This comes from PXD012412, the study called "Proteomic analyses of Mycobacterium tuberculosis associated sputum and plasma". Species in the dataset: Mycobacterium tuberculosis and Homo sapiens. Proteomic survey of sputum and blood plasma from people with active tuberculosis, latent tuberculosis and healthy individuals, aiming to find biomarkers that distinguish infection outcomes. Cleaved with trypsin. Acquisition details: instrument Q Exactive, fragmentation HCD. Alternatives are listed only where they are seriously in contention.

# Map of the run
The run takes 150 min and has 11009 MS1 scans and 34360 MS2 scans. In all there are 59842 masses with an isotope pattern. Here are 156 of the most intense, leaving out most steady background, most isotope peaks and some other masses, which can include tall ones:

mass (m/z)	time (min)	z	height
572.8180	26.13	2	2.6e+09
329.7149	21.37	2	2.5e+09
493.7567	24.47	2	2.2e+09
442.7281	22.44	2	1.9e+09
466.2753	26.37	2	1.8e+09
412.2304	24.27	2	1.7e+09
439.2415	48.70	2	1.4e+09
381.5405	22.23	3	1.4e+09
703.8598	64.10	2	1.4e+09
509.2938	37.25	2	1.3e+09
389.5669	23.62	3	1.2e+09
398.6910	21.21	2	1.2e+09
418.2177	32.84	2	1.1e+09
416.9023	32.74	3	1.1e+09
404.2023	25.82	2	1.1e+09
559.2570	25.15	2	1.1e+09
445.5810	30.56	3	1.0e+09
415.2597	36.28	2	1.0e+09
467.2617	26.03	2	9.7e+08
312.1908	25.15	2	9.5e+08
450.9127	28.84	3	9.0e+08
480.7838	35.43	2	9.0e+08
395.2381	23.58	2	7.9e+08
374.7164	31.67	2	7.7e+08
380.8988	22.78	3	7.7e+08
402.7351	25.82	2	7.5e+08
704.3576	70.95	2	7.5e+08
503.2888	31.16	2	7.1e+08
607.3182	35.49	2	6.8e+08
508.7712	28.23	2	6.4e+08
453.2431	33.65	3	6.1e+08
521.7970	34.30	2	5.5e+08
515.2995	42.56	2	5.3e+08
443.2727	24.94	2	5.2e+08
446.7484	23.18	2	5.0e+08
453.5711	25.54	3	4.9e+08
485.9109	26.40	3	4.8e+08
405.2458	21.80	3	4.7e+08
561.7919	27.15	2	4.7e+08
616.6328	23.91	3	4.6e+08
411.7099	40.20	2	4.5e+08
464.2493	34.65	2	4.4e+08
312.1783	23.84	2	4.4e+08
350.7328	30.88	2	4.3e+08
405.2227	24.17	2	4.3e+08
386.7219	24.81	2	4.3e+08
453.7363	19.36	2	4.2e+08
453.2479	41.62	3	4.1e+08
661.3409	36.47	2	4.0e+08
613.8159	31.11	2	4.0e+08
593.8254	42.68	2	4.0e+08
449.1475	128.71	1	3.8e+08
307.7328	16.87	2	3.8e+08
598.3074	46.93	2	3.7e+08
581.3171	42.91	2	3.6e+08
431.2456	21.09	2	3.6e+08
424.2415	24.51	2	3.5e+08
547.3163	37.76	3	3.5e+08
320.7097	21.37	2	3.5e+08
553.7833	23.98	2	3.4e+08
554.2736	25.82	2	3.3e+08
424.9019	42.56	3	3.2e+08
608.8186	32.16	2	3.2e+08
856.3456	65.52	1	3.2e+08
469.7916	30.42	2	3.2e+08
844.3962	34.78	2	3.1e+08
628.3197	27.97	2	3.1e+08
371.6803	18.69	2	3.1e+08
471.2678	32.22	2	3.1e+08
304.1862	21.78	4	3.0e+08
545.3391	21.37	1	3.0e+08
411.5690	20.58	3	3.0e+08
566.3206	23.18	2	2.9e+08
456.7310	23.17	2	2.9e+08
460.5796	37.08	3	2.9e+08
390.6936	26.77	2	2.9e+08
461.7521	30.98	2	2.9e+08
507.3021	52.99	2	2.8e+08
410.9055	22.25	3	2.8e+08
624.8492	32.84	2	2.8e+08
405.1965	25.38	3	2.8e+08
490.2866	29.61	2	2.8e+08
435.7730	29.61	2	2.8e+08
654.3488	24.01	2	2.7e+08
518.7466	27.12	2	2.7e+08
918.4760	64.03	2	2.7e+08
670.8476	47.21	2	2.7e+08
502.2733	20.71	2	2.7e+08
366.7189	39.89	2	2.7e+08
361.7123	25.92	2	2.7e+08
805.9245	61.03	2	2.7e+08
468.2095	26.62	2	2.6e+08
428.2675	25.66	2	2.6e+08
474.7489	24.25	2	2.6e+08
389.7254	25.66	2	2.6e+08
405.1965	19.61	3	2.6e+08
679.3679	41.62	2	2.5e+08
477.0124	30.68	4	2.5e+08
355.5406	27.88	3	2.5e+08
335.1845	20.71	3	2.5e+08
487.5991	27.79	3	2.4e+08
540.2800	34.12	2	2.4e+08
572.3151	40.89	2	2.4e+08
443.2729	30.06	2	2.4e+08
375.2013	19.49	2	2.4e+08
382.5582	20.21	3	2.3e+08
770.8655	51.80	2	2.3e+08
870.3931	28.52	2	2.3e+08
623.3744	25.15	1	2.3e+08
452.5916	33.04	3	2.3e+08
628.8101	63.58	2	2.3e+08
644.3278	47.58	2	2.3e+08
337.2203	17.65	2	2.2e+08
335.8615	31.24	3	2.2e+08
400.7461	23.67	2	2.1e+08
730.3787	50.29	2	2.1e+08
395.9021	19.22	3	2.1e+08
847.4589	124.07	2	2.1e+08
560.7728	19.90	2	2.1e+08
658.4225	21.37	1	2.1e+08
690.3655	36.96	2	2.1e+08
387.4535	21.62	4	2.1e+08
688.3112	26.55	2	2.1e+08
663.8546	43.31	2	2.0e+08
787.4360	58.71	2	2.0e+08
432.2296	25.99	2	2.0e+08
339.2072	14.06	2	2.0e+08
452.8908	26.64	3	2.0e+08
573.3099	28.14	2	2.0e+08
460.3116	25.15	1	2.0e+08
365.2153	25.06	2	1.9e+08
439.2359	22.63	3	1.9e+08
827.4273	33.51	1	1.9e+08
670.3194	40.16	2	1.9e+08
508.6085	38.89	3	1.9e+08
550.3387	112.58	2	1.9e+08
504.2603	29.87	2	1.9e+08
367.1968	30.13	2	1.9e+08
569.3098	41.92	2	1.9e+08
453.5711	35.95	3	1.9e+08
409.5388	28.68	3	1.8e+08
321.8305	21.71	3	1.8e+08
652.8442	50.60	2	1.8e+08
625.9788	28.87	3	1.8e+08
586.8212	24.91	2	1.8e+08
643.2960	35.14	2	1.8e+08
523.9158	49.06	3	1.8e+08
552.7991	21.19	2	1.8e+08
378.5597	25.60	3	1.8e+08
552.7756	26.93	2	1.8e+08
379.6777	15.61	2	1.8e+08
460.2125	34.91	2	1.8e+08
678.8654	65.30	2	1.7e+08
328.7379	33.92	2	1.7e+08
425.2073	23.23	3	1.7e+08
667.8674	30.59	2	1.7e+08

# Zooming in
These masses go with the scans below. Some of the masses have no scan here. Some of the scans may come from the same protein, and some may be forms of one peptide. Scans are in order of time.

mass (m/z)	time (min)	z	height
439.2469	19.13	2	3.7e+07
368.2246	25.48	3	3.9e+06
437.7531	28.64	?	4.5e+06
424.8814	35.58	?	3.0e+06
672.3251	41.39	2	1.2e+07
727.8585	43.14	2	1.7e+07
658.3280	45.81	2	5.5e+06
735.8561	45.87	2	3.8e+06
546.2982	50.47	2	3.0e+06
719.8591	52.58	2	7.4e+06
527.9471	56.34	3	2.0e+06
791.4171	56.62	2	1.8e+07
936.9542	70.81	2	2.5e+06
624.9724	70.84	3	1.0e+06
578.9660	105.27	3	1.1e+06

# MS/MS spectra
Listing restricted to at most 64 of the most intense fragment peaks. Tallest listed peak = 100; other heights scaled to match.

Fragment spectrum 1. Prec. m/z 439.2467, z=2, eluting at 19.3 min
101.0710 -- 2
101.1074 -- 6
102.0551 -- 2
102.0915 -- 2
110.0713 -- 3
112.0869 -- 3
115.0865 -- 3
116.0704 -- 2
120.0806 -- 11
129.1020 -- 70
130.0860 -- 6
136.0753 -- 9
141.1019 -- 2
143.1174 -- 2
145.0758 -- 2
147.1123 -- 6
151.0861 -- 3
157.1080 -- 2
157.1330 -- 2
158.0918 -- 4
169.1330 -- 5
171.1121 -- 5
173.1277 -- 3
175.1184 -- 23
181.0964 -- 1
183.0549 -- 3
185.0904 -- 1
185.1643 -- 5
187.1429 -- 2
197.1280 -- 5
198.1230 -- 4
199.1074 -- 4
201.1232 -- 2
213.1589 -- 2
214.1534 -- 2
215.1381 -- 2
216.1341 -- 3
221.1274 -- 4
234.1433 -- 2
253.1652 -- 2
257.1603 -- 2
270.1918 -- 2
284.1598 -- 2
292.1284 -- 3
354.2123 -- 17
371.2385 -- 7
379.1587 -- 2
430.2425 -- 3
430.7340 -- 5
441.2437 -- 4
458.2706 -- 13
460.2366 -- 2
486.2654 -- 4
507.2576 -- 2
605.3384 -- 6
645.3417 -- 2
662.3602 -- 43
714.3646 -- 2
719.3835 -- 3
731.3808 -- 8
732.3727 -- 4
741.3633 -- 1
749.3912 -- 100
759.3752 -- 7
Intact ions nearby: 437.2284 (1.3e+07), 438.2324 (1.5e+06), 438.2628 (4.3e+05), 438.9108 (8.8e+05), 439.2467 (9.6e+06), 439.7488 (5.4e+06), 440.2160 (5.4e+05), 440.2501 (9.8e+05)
Fragment matches: 175.12 is y1 +R | 371.24 is y3 +PV | 458.27 is y4 +S | 605.34 is y5 +F | 662.36 is y6 +G | 749.39 is y7 +S | 216.13 is b2 +KS | 507.26 is b5 +GFS | 157.11 is y1-H2O | 158.09 is y1-NH3 | 257.16 is y2-NH3 | 354.21 is y3-NH3 | 441.24 is y4-NH3 | 221.13 is y4-NH3^2 | 731.38 is y7-H2O | 198.12 is b2-H2O | 199.11 is b2-NH3 | 101.11 is a1 | 430.24 is prec-H2O^2 | 430.73 is prec-NH3^2 | 169.13 is internal-PV-CO | 185.09 is internal-SP | 197.13 is internal-PV | 284.16 is internal-SPV | 292.13 is internal-SGF | 379.16 is internal-SGFS | 112.09 is immonium R-NH3 | 120.08 is immonium F
Peptide candidates:
* KSGFSPVR, 0.99

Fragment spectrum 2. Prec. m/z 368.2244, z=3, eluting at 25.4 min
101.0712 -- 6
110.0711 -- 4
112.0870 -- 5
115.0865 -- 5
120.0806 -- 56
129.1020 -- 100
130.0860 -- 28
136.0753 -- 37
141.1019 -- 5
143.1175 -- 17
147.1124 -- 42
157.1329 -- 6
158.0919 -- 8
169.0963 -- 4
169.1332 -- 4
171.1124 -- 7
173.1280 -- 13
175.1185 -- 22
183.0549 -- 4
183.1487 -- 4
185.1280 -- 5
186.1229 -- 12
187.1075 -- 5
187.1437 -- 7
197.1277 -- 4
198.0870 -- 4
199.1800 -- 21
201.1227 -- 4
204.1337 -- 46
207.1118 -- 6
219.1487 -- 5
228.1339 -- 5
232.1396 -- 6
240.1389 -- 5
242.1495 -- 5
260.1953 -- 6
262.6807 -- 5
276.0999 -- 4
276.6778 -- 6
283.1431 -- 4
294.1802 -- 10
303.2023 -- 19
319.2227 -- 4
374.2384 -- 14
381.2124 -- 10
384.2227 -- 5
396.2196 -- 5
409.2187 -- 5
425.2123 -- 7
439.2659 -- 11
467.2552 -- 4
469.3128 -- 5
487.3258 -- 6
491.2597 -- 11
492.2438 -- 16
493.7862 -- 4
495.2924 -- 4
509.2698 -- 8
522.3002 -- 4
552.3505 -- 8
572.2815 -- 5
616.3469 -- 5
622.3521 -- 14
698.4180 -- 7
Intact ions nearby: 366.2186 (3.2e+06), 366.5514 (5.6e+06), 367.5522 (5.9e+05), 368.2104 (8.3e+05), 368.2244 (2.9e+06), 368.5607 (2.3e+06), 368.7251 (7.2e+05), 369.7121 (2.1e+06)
Fragment matches: 147.11 is y1 +K | 204.13 is y2 +G | 303.20 is y3 +V | 374.24 is y4 +A | 487.33 is y5 +L | 495.29 is y10^2 | 469.31 is b5 | 616.35 is b6 +M(+15.99) | 129.10 is y1-H2O | 130.09 is y1-NH3 | 186.12 is y2-H2O | 187.11 is y2-NH3 | 698.42 is y8-CH4SO | 552.35 is b6-CH4SO | 228.13 is internal-VAG | 276.10 is internal-AGM(+15.99)
Peptide candidates:
* LKVAGM(+15.99)LAVGK, 0.99

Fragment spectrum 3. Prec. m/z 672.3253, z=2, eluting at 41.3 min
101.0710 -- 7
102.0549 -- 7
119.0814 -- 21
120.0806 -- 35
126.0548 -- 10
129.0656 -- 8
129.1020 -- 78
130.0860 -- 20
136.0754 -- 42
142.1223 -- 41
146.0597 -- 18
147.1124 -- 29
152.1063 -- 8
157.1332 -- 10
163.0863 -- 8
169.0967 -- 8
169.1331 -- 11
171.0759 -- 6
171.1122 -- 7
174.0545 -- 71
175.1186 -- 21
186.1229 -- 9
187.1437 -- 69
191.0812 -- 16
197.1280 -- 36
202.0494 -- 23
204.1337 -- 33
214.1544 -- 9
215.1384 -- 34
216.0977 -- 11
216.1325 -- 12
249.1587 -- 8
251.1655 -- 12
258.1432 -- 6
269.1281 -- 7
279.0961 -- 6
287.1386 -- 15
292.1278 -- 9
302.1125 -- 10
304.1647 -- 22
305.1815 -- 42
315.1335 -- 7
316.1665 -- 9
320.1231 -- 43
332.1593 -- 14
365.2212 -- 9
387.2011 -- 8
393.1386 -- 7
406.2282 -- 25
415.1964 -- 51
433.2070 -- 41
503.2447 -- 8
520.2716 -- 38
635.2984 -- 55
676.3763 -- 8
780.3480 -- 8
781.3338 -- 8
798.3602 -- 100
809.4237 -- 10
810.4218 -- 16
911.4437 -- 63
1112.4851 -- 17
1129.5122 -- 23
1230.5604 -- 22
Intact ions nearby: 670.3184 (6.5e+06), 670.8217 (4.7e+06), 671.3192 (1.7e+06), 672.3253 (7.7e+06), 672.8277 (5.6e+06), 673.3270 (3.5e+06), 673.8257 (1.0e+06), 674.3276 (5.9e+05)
Fragment matches: 147.11 is y1 +K | 204.13 is y2 +G | 305.18 is y3 +T | 406.23 is y4 +T | 520.27 is y5 +N | 635.30 is y6 +D | 798.36 is y7 +Y | 911.44 is y8 +L | 1129.51 is y9 +W(+31.99) | 1230.56 is y10 +T | 215.14 is b2 +IT | 433.21 is b3 +W(+31.99) | 129.10 is y1-H2O | 130.09 is y1-NH3 | 186.12 is y2-H2O | 503.24 is y5-NH3 | 780.35 is y7-H2O | 781.33 is y7-NH3 | 1112.49 is y9-NH3 | 197.13 is b2-H2O | 415.20 is b3-H2O | 187.14 is a2 | 216.10 is internal-NT | 279.10 is internal-YD | 292.13 is internal-TW(+31.99)-CO | 302.11 is internal-TW(+31.99)-H2O | 304.16 is internal-W(+31.99)L-CO | 320.12 is internal-TW(+31.99) | 332.16 is internal-W(+31.99)L | 393.14 is internal-YDN | 136.08 is immonium Y
Peptide candidates:
* ITW(+31.99)LYDNTTGK, 0.90

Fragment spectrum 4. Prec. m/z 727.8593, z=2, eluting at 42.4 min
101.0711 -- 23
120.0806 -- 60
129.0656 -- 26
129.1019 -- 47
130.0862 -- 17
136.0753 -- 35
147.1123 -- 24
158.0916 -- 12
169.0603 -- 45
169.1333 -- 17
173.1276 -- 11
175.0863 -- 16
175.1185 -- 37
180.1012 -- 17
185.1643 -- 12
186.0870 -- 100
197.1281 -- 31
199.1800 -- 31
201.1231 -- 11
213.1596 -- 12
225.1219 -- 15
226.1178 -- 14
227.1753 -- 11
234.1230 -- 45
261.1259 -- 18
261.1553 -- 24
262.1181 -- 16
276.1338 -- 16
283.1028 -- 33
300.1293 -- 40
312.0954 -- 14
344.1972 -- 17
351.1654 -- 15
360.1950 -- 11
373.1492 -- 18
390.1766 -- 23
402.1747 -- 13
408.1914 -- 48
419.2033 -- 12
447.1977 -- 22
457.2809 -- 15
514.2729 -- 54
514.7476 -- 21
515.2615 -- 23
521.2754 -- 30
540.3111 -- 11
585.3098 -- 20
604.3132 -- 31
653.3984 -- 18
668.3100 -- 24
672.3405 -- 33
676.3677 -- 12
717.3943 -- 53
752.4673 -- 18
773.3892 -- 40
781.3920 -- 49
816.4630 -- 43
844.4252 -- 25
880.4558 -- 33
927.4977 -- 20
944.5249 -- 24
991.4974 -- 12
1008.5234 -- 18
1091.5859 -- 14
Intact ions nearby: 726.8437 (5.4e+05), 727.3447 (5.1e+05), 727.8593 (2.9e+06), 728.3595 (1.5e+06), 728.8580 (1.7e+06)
Fragment matches: 147.11 is y1 +K | 261.16 is y2 +N | 408.19 is y3 +M(+15.99) | 521.28 is y4 +I | 668.31 is y5 +M(+15.99) | 781.39 is y6 +L | 880.46 is y7 +V | 1008.52 is y8 +Q | 186.09 is b2 +GQ | 300.13 is b3 +N | 447.20 is b4 +F | 129.10 is y1-H2O | 130.09 is y1-NH3 | 390.18 is y3-H2O | 604.31 is y5-CH4SO | 717.39 is y6-CH4SO | 816.46 is y7-CH4SO | 944.52 is y8-CH4SO | 991.50 is y8-NH3 | 1091.59 is y9-CH4SO | 169.06 is b2-NH3 | 283.10 is b3-NH3 | 158.09 is a2 | 419.20 is a4 | 360.20 is internal-VLM(+15.99) | 101.07 is immonium Q | 120.08 is immonium F
Peptide candidates:
* GQNFQVLM(+15.99)IM(+15.99)NK, 0.99

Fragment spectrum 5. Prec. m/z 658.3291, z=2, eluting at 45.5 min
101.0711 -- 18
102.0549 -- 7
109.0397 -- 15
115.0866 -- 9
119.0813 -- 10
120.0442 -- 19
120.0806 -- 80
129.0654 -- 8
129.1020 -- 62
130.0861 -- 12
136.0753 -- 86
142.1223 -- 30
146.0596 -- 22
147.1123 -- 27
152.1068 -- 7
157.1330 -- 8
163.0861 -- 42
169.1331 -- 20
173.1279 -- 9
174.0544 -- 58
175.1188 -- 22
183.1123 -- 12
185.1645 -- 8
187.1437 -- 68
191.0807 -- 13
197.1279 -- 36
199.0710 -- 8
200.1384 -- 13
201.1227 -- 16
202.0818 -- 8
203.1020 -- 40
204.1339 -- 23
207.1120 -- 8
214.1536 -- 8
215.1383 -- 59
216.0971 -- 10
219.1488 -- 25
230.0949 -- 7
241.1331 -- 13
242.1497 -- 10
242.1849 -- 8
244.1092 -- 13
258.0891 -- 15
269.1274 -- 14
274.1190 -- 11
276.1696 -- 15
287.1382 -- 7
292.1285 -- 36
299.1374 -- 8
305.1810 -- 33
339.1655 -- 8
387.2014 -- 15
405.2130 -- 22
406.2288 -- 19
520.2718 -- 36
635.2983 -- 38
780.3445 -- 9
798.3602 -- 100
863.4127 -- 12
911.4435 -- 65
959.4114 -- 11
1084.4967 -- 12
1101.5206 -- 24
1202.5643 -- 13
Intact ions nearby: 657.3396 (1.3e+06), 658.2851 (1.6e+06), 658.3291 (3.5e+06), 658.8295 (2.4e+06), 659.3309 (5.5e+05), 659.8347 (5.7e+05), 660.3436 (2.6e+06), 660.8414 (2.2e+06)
Against scan 3, the neutral mass is about 27.99 Da lighter. Recurring here: that scan's y1, y2, y3, y4, y5, y6, y7 and y8. Shifted by that mass: that scan's b3 to 405.21, y9 to 1101.52, y10 to 1202.56.
Fragment matches: 147.11 is y1 +K | 204.13 is y2 +G | 305.18 is y3 +T | 406.23 is y4 +T | 520.27 is y5 +N | 635.30 is y6 +D | 798.36 is y7 +Y | 911.44 is y8 +L | 1101.52 is y9 +W(+3.99) | 1202.56 is y10 +T | 215.14 is b2 +IT | 405.21 is b3 +W(+3.99) | 129.10 is y1-H2O | 130.09 is y1-NH3 | 780.34 is y7-H2O | 1084.50 is y9-NH3 | 197.13 is b2-H2O | 387.20 is b3-H2O | 187.14 is a2 | 203.10 is internal-TT | 216.10 is internal-NT | 274.12 is internal-TW(+3.99)-H2O | 292.13 is internal-TW(+3.99) | 136.08 is immonium Y
Peptide candidates:
* ITW(+3.99)LYDNTTGK, 0.90

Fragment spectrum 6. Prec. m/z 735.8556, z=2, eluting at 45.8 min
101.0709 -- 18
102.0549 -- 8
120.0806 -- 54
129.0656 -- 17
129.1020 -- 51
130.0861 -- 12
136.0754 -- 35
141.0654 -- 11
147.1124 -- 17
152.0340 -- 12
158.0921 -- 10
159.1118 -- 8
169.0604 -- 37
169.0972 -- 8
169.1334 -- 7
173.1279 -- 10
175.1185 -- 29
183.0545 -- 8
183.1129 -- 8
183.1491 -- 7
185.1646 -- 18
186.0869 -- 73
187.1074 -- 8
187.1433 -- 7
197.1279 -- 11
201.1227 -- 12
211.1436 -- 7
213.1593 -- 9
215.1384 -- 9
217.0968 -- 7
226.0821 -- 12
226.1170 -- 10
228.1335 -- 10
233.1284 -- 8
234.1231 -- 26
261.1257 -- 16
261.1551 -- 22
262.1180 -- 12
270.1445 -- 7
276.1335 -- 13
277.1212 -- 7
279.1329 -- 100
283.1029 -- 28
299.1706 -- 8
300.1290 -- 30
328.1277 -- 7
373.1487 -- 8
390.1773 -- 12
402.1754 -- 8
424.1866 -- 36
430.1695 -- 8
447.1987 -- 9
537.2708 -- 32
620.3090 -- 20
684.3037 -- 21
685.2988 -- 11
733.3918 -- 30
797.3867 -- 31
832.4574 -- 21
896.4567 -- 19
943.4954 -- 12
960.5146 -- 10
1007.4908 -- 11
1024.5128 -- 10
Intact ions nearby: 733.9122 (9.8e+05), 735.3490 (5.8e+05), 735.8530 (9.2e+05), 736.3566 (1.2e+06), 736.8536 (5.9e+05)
Compared with scan 4, this peptide measures about 15.99 Da heavier. Recurring here: scan 4's b2, b3, b4, y1 and y2. Shifted by that mass: scan 4's y3 to 424.19, y4 to 537.27, y5 to 684.30, y6 to 797.39, y7 to 896.46.
Fragment matches: 147.11 is y1 +K | 261.16 is y2 +N | 424.19 is y3 +M(+31.99) | 537.27 is y4 +I | 684.30 is y5 +M(+15.99) | 797.39 is y6 +L | 896.46 is y7 +V | 1024.51 is y8 +Q | 186.09 is b2 +GQ | 300.13 is b3 +N | 447.20 is b4 +F | 129.10 is y1-H2O | 130.09 is y1-NH3 | 620.31 is y5-CH4SO | 733.39 is y6-CH4SO | 832.46 is y7-CH4SO | 960.51 is y8-CH4SO | 1007.49 is y8-NH3 | 169.06 is b2-NH3 | 283.10 is b3-NH3 | 430.17 is b4-NH3 | 158.09 is a2 | 390.18 is internal-QNF | 101.07 is immonium Q | 120.08 is immonium F
Peptide candidates:
* GQNFQVLM(+15.99)IM(+31.99)NK, 0.90

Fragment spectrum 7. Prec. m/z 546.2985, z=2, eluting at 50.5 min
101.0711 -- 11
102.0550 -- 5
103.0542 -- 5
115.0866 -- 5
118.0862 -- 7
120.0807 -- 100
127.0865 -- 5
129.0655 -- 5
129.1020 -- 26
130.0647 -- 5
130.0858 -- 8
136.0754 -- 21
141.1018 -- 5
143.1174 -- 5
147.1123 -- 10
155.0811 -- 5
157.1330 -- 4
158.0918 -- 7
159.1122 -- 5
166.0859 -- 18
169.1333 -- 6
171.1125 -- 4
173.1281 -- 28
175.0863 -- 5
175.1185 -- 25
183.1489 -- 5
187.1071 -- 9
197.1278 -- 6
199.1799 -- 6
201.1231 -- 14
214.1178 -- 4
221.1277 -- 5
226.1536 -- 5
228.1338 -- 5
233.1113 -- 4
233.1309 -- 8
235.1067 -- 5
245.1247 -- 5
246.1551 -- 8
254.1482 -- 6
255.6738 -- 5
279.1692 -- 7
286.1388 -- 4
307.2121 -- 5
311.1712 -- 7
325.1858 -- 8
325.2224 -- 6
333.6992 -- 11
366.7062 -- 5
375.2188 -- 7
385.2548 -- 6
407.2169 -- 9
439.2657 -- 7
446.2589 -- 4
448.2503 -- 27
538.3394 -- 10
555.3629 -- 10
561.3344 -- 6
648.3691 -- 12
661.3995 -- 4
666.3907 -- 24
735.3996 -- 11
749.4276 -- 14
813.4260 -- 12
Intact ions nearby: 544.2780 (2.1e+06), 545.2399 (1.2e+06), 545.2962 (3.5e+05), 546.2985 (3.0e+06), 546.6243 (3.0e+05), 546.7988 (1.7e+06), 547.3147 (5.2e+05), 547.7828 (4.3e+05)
Fragment matches: 166.09 is y1 +F | 279.17 is y2 +L | 226.15 is b2 +KP | 325.22 is b3 +V | 439.27 is b4 +N | 666.39 is b6 +VQ | 333.70 is b6^2 | 813.43 is b7 +M(+15.99) | 407.22 is b7^2 | 307.21 is b3-H2O | 325.19 is b6-NH3^2 | 749.43 is b7-CH4SO | 311.17 is internal-PVN | 101.07 is immonium Q | 120.08 is immonium F
Peptide candidates:
* KPVNVQM(+15.99)LF, 0.99

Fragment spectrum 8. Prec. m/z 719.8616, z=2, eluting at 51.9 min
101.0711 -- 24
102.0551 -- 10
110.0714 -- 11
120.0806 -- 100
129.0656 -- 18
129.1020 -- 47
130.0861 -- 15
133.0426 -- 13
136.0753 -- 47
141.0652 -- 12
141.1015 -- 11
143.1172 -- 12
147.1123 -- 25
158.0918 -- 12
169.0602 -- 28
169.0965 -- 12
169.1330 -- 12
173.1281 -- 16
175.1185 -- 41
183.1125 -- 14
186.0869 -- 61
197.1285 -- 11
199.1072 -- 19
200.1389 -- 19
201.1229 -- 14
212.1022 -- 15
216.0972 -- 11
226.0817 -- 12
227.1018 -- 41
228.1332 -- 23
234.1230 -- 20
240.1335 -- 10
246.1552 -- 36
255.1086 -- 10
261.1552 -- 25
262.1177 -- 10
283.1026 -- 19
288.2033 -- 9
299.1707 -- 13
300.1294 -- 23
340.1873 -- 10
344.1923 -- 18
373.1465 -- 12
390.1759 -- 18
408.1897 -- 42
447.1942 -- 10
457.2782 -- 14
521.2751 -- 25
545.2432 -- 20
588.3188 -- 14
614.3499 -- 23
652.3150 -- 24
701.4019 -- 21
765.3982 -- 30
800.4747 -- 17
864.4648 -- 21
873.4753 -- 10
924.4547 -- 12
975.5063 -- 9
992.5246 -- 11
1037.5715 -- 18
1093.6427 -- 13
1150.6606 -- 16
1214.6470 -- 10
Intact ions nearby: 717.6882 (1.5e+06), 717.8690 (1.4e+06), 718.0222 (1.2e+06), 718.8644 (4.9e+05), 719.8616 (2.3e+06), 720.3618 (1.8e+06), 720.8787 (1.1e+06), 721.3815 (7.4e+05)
Compared with scan 4, this peptide measures about 16.00 Da lighter. Shared peaks include scan 4's b2, b3, b4, y1, y2, y3 and y4. Moved by the same mass: that scan's y5 to 652.32, y6 to 765.40, y7 to 864.46, y8 to 992.52.
Fragment matches: 147.11 is y1 +K | 261.16 is y2 +N | 408.19 is y3 +M(+15.99) | 521.28 is y4 +I | 652.32 is y5 +M | 765.40 is y6 +L | 864.46 is y7 +V | 992.52 is y8 +Q | 186.09 is b2 +GQ | 300.13 is b3 +N | 447.19 is b4 +F | 129.10 is y1-H2O | 130.09 is y1-NH3 | 344.19 is y3-CH4SO | 457.28 is y4-CH4SO | 588.32 is y5-CH4SO | 701.40 is y6-CH4SO | 975.51 is y8-NH3 | 169.06 is b2-NH3 | 283.10 is b3-NH3 | 158.09 is a2 | 390.18 is internal-QNF | 101.07 is immonium Q | 120.08 is immonium F
Peptide candidates:
* GQNFQVLMIM(+15.99)NK, 0.99

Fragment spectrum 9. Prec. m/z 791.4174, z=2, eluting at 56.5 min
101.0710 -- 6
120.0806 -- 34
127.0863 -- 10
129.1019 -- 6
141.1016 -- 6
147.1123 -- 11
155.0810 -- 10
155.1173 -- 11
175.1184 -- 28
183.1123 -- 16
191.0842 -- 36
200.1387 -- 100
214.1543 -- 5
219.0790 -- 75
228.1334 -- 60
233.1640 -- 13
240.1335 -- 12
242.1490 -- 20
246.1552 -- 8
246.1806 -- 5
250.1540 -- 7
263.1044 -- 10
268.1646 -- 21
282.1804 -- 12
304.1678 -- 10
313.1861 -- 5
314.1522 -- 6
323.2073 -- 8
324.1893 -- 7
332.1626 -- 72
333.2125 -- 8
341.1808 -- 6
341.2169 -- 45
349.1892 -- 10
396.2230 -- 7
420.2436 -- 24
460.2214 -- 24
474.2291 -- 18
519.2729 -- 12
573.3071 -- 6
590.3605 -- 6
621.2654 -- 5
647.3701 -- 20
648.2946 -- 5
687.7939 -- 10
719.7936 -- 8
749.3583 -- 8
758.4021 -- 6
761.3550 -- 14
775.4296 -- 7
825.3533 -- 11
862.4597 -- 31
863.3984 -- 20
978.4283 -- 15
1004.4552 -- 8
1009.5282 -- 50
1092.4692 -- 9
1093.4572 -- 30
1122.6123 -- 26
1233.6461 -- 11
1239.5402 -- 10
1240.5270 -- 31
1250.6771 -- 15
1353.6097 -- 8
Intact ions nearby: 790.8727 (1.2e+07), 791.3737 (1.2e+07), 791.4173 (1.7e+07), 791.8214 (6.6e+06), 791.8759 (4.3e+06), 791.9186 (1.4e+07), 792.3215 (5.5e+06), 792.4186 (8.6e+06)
Fragment matches: 147.11 is y1 +K | 246.18 is y2 +V | 333.21 is y3 +S | 420.24 is y4 +S | 647.37 is y7 +GGI | 324.19 is y7^2 | 775.43 is y8 +Q | 862.46 is y9 +S | 1009.53 is y10 +F | 1122.61 is y11 +I | 1250.68 is y12 +Q | 219.08 is b2 +M(+15.99)A | 332.16 is b3 +L | 460.22 is b4 +Q | 573.31 is b5 +I | 129.10 is y1-H2O | 758.40 is y8-NH3 | 1233.65 is y12-NH3 | 155.08 is b2-CH4SO | 268.16 is b3-CH4SO | 314.15 is b3-H2O | 396.22 is b4-CH4SO | 191.08 is a2 | 304.17 is a3 | 214.15 is internal-LQ-CO | 228.13 is internal-GGI | 242.15 is internal-LQ | 313.19 is internal-ALQ | 101.07 is immonium Q | 120.08 is immonium F
Peptide candidates:
* M(+15.99)ALQIFSQGGISSVK, 0.99

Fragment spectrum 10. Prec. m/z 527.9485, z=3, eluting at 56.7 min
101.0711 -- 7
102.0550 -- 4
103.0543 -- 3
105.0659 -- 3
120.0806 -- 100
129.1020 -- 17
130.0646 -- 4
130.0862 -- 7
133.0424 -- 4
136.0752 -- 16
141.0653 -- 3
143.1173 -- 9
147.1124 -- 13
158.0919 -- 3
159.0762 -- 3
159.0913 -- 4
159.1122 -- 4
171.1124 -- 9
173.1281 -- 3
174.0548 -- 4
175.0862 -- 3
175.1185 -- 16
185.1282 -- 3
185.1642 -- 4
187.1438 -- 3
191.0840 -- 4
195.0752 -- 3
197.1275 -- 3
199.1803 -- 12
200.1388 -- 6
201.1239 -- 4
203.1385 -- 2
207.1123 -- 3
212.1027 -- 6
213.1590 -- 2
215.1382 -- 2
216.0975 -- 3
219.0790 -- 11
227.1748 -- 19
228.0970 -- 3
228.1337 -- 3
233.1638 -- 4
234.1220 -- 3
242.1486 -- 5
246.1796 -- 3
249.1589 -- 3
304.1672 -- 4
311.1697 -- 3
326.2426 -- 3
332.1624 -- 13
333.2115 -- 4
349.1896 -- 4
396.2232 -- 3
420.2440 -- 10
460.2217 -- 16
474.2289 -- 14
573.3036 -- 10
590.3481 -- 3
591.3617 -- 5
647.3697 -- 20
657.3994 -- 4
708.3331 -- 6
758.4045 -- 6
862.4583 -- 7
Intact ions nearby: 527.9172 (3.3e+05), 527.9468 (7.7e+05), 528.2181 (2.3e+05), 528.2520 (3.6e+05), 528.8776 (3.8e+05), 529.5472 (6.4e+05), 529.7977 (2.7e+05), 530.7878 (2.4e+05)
Same neutral mass as scan 9, at another charge and at about the same time. Shared peaks include that scan's b4, b5, y1, y2, y3, y4, y7 and y9.
Fragment matches: 147.11 is y1 +K | 246.18 is y2 +V | 333.21 is y3 +S | 420.24 is y4 +S | 590.35 is y6 +GI | 647.37 is y7 +G | 862.46 is y9 +SQ | 219.08 is b2 +M(+15.99)A | 332.16 is b3 +L | 460.22 is b4 +Q | 573.30 is b5 +I | 129.10 is y1-H2O | 130.09 is y1-NH3 | 758.40 is y8-NH3 | 396.22 is b4-CH4SO | 191.08 is a2 | 304.17 is a3 | 143.12 is internal-GI-CO | 171.11 is internal-GI | 173.13 is internal-IS-CO | 185.13 is internal-AL | 201.12 is internal-IS | 216.10 is internal-SQ | 228.13 is internal-GGI | 242.15 is internal-LQ | 101.07 is immonium Q | 120.08 is immonium F
Peptide candidates:
* M(+15.99)ALQIFSQGGISSVK, 0.99

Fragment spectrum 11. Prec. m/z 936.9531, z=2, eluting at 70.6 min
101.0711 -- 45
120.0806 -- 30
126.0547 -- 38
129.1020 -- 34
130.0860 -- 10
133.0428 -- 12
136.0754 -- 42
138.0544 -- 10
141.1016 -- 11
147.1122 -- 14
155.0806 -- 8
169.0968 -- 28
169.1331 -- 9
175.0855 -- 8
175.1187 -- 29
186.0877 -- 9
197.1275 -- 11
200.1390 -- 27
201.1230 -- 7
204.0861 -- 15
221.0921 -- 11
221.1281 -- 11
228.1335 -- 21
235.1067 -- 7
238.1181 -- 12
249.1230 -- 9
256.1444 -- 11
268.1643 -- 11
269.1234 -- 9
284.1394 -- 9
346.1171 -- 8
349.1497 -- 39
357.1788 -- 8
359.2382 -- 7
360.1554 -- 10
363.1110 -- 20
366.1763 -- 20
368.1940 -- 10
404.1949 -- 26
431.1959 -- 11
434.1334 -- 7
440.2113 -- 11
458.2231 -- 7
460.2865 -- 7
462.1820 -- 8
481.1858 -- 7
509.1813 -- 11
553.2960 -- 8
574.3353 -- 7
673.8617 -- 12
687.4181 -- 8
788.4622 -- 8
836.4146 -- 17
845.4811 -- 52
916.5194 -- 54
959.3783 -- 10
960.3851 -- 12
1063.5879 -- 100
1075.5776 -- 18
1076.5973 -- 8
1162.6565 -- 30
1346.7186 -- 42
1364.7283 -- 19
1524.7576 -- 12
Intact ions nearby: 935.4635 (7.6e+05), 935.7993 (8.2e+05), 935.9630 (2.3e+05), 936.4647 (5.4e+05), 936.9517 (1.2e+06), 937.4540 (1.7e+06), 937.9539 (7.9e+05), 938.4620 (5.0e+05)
Fragment matches: 175.12 is y1 +R | 359.24 is y3 +AL | 460.29 is y4 +T | 574.34 is y5 +N | 687.42 is y6 +L | 788.46 is y7 +T | 845.48 is y8 +G | 916.52 is y9 +A | 1063.59 is y10 +F | 1162.66 is y11 +V | 1364.73 is y12 +W(+15.99) | 1524.76 is y13 +C(+57.02) | 221.09 is b2 +YG | 349.15 is b3 +Q | 509.18 is b4 +C(+57.02) | 1346.72 is y12-H2O | 673.86 is y12-H2O^2 | 481.19 is a4 | 186.09 is internal-GQ | 200.14 is internal-LN-CO | 228.13 is internal-LN | 346.12 is internal-GQC(+57.02) | 363.11 is internal-C(+57.02)W(+15.99) | 462.18 is internal-C(+57.02)W(+15.99)V | 101.07 is immonium Q | 120.08 is immonium F | 133.04 is immonium C(cam) | 136.08 is immonium Y
Peptide candidates:
* YGQC(+57.02)W(+15.99)VFAGTLNTALR, 0.90

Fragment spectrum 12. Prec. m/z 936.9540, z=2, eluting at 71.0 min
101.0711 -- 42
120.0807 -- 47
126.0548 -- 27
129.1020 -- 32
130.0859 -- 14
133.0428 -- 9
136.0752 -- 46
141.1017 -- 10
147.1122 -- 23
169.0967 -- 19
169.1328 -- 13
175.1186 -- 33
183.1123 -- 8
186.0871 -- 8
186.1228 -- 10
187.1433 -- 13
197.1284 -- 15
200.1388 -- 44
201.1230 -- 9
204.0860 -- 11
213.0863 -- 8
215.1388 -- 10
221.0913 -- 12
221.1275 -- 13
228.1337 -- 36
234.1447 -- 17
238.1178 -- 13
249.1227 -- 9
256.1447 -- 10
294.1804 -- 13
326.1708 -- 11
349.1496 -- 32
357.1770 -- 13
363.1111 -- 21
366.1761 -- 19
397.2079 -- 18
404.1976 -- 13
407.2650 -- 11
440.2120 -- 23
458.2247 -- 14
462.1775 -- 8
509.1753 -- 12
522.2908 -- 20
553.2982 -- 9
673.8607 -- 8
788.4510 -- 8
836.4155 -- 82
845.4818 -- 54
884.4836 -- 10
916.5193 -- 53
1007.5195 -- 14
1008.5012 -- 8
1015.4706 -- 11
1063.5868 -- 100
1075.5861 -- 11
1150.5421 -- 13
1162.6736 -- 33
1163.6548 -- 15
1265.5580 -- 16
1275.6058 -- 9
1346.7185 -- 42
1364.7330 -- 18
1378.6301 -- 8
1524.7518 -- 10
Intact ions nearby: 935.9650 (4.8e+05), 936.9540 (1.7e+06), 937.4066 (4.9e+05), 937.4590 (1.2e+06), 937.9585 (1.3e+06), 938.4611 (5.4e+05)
The same precursor as scan 11 and at about the same time. The peaks in common include that scan's b3, b4, y1, y8, y9, y10, y12 and y13.
Fragment matches: 175.12 is y1 +R | 845.48 is y8 | 916.52 is y9 +A | 1063.59 is y10 +F | 1364.73 is y12 +W(+15.99)V | 1524.75 is y13 +C(+57.02) | 221.09 is b2 +YG | 349.15 is b3 +Q | 509.18 is b4 +C(+57.02) | 1346.72 is y12-H2O | 673.86 is y12-H2O^2 | 462.18 is internal-C(+57.02)W(+15.99)V | 101.07 is immonium Q | 120.08 is immonium F | 133.04 is immonium C(cam) | 136.08 is immonium Y
Peptide candidates:
* YGQC(+57.02)W(+15.99)VFAGTLNTALR, 0.75

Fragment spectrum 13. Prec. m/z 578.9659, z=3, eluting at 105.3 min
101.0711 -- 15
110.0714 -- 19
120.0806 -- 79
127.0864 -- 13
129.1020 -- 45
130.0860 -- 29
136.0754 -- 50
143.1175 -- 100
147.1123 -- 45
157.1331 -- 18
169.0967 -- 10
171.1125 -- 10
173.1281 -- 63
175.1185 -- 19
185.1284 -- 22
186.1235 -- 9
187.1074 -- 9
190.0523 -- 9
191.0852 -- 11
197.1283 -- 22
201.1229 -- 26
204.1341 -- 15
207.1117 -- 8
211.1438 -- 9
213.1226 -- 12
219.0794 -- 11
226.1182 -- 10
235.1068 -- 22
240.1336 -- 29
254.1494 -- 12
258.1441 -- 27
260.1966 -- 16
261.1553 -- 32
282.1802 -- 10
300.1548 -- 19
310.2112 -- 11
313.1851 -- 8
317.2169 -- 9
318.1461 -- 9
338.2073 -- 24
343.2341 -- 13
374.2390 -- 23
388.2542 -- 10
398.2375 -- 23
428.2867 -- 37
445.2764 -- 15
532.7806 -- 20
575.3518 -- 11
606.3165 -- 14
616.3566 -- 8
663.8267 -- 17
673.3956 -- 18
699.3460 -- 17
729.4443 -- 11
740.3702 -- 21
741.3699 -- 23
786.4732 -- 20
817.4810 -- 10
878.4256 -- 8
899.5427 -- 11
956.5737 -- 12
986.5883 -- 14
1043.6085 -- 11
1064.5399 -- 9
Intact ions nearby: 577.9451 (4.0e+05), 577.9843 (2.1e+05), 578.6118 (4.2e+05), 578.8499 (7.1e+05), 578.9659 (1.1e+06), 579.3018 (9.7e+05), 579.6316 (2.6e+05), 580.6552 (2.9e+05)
Fragment matches: 147.11 is y1 +K | 260.20 is y2 +I | 428.29 is y4 +PA | 575.35 is y5 +F | 817.48 is y7 +NK | 1064.54 is y9 +SC(+57.02) | 532.78 is y9^2 | 606.32 is y10^2 +F | 663.83 is y11^2 +D | 699.35 is y12^2 +A | 338.21 is b3 +(-17.03)-QLL | 129.10 is y1-H2O | 130.09 is y1-NH3 | 207.11 is b2-H2O | 740.37 is b7-H2O | 197.13 is a2 | 310.21 is a3 | 282.18 is internal-PAI | 300.15 is internal-LAD | 101.07 is immonium Q | 120.08 is immonium F
Peptide candidates:
* (-17.03)-QLLADFSC(+57.02)NKFPAIK, 0.99

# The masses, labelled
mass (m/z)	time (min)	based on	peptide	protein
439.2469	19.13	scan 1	KSGFSPVR	TGM3
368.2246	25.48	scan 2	LKVAGM(+15.99)LAVGK	TGM3
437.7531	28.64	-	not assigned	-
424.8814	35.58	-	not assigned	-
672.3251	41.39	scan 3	ITW(+31.99)LYDNTTGK	TGM3
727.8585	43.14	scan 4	GQNFQVLM(+15.99)IM(+15.99)NK	TGM3
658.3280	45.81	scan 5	ITW(+3.99)LYDNTTGK	TGM3
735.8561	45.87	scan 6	GQNFQVLM(+15.99)IM(+31.99)NK	TGM3
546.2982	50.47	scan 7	KPVNVQM(+15.99)LF	TGM3
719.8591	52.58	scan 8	GQNFQVLMIM(+15.99)NK	TGM3
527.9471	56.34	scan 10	M(+15.99)ALQIFSQGGISSVK	TGM3
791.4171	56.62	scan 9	M(+15.99)ALQIFSQGGISSVK	TGM3
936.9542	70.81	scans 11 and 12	YGQC(+57.02)W(+15.99)VFAGTLNTALR	TGM3
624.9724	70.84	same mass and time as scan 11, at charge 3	YGQC(+57.02)W(+15.99)VFAGTLNTALR	TGM3
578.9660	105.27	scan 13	(-17.03)-QLLADFSC(+57.02)NKFPAIK	TGM3

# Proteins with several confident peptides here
- Scans 1, 2, 3, 4, 5, 6, 7, 8, 9, 10, 11 and 13: 8 peptides of Protein-glutamine gamma-glutamyltransferase E (TGM3, Q08188). These scans cover residues 35-46, 113-127, 262-285, 398-408, 487-497, 609-617 and 670-684 of its 693 residues. Scan 12 may belong here too.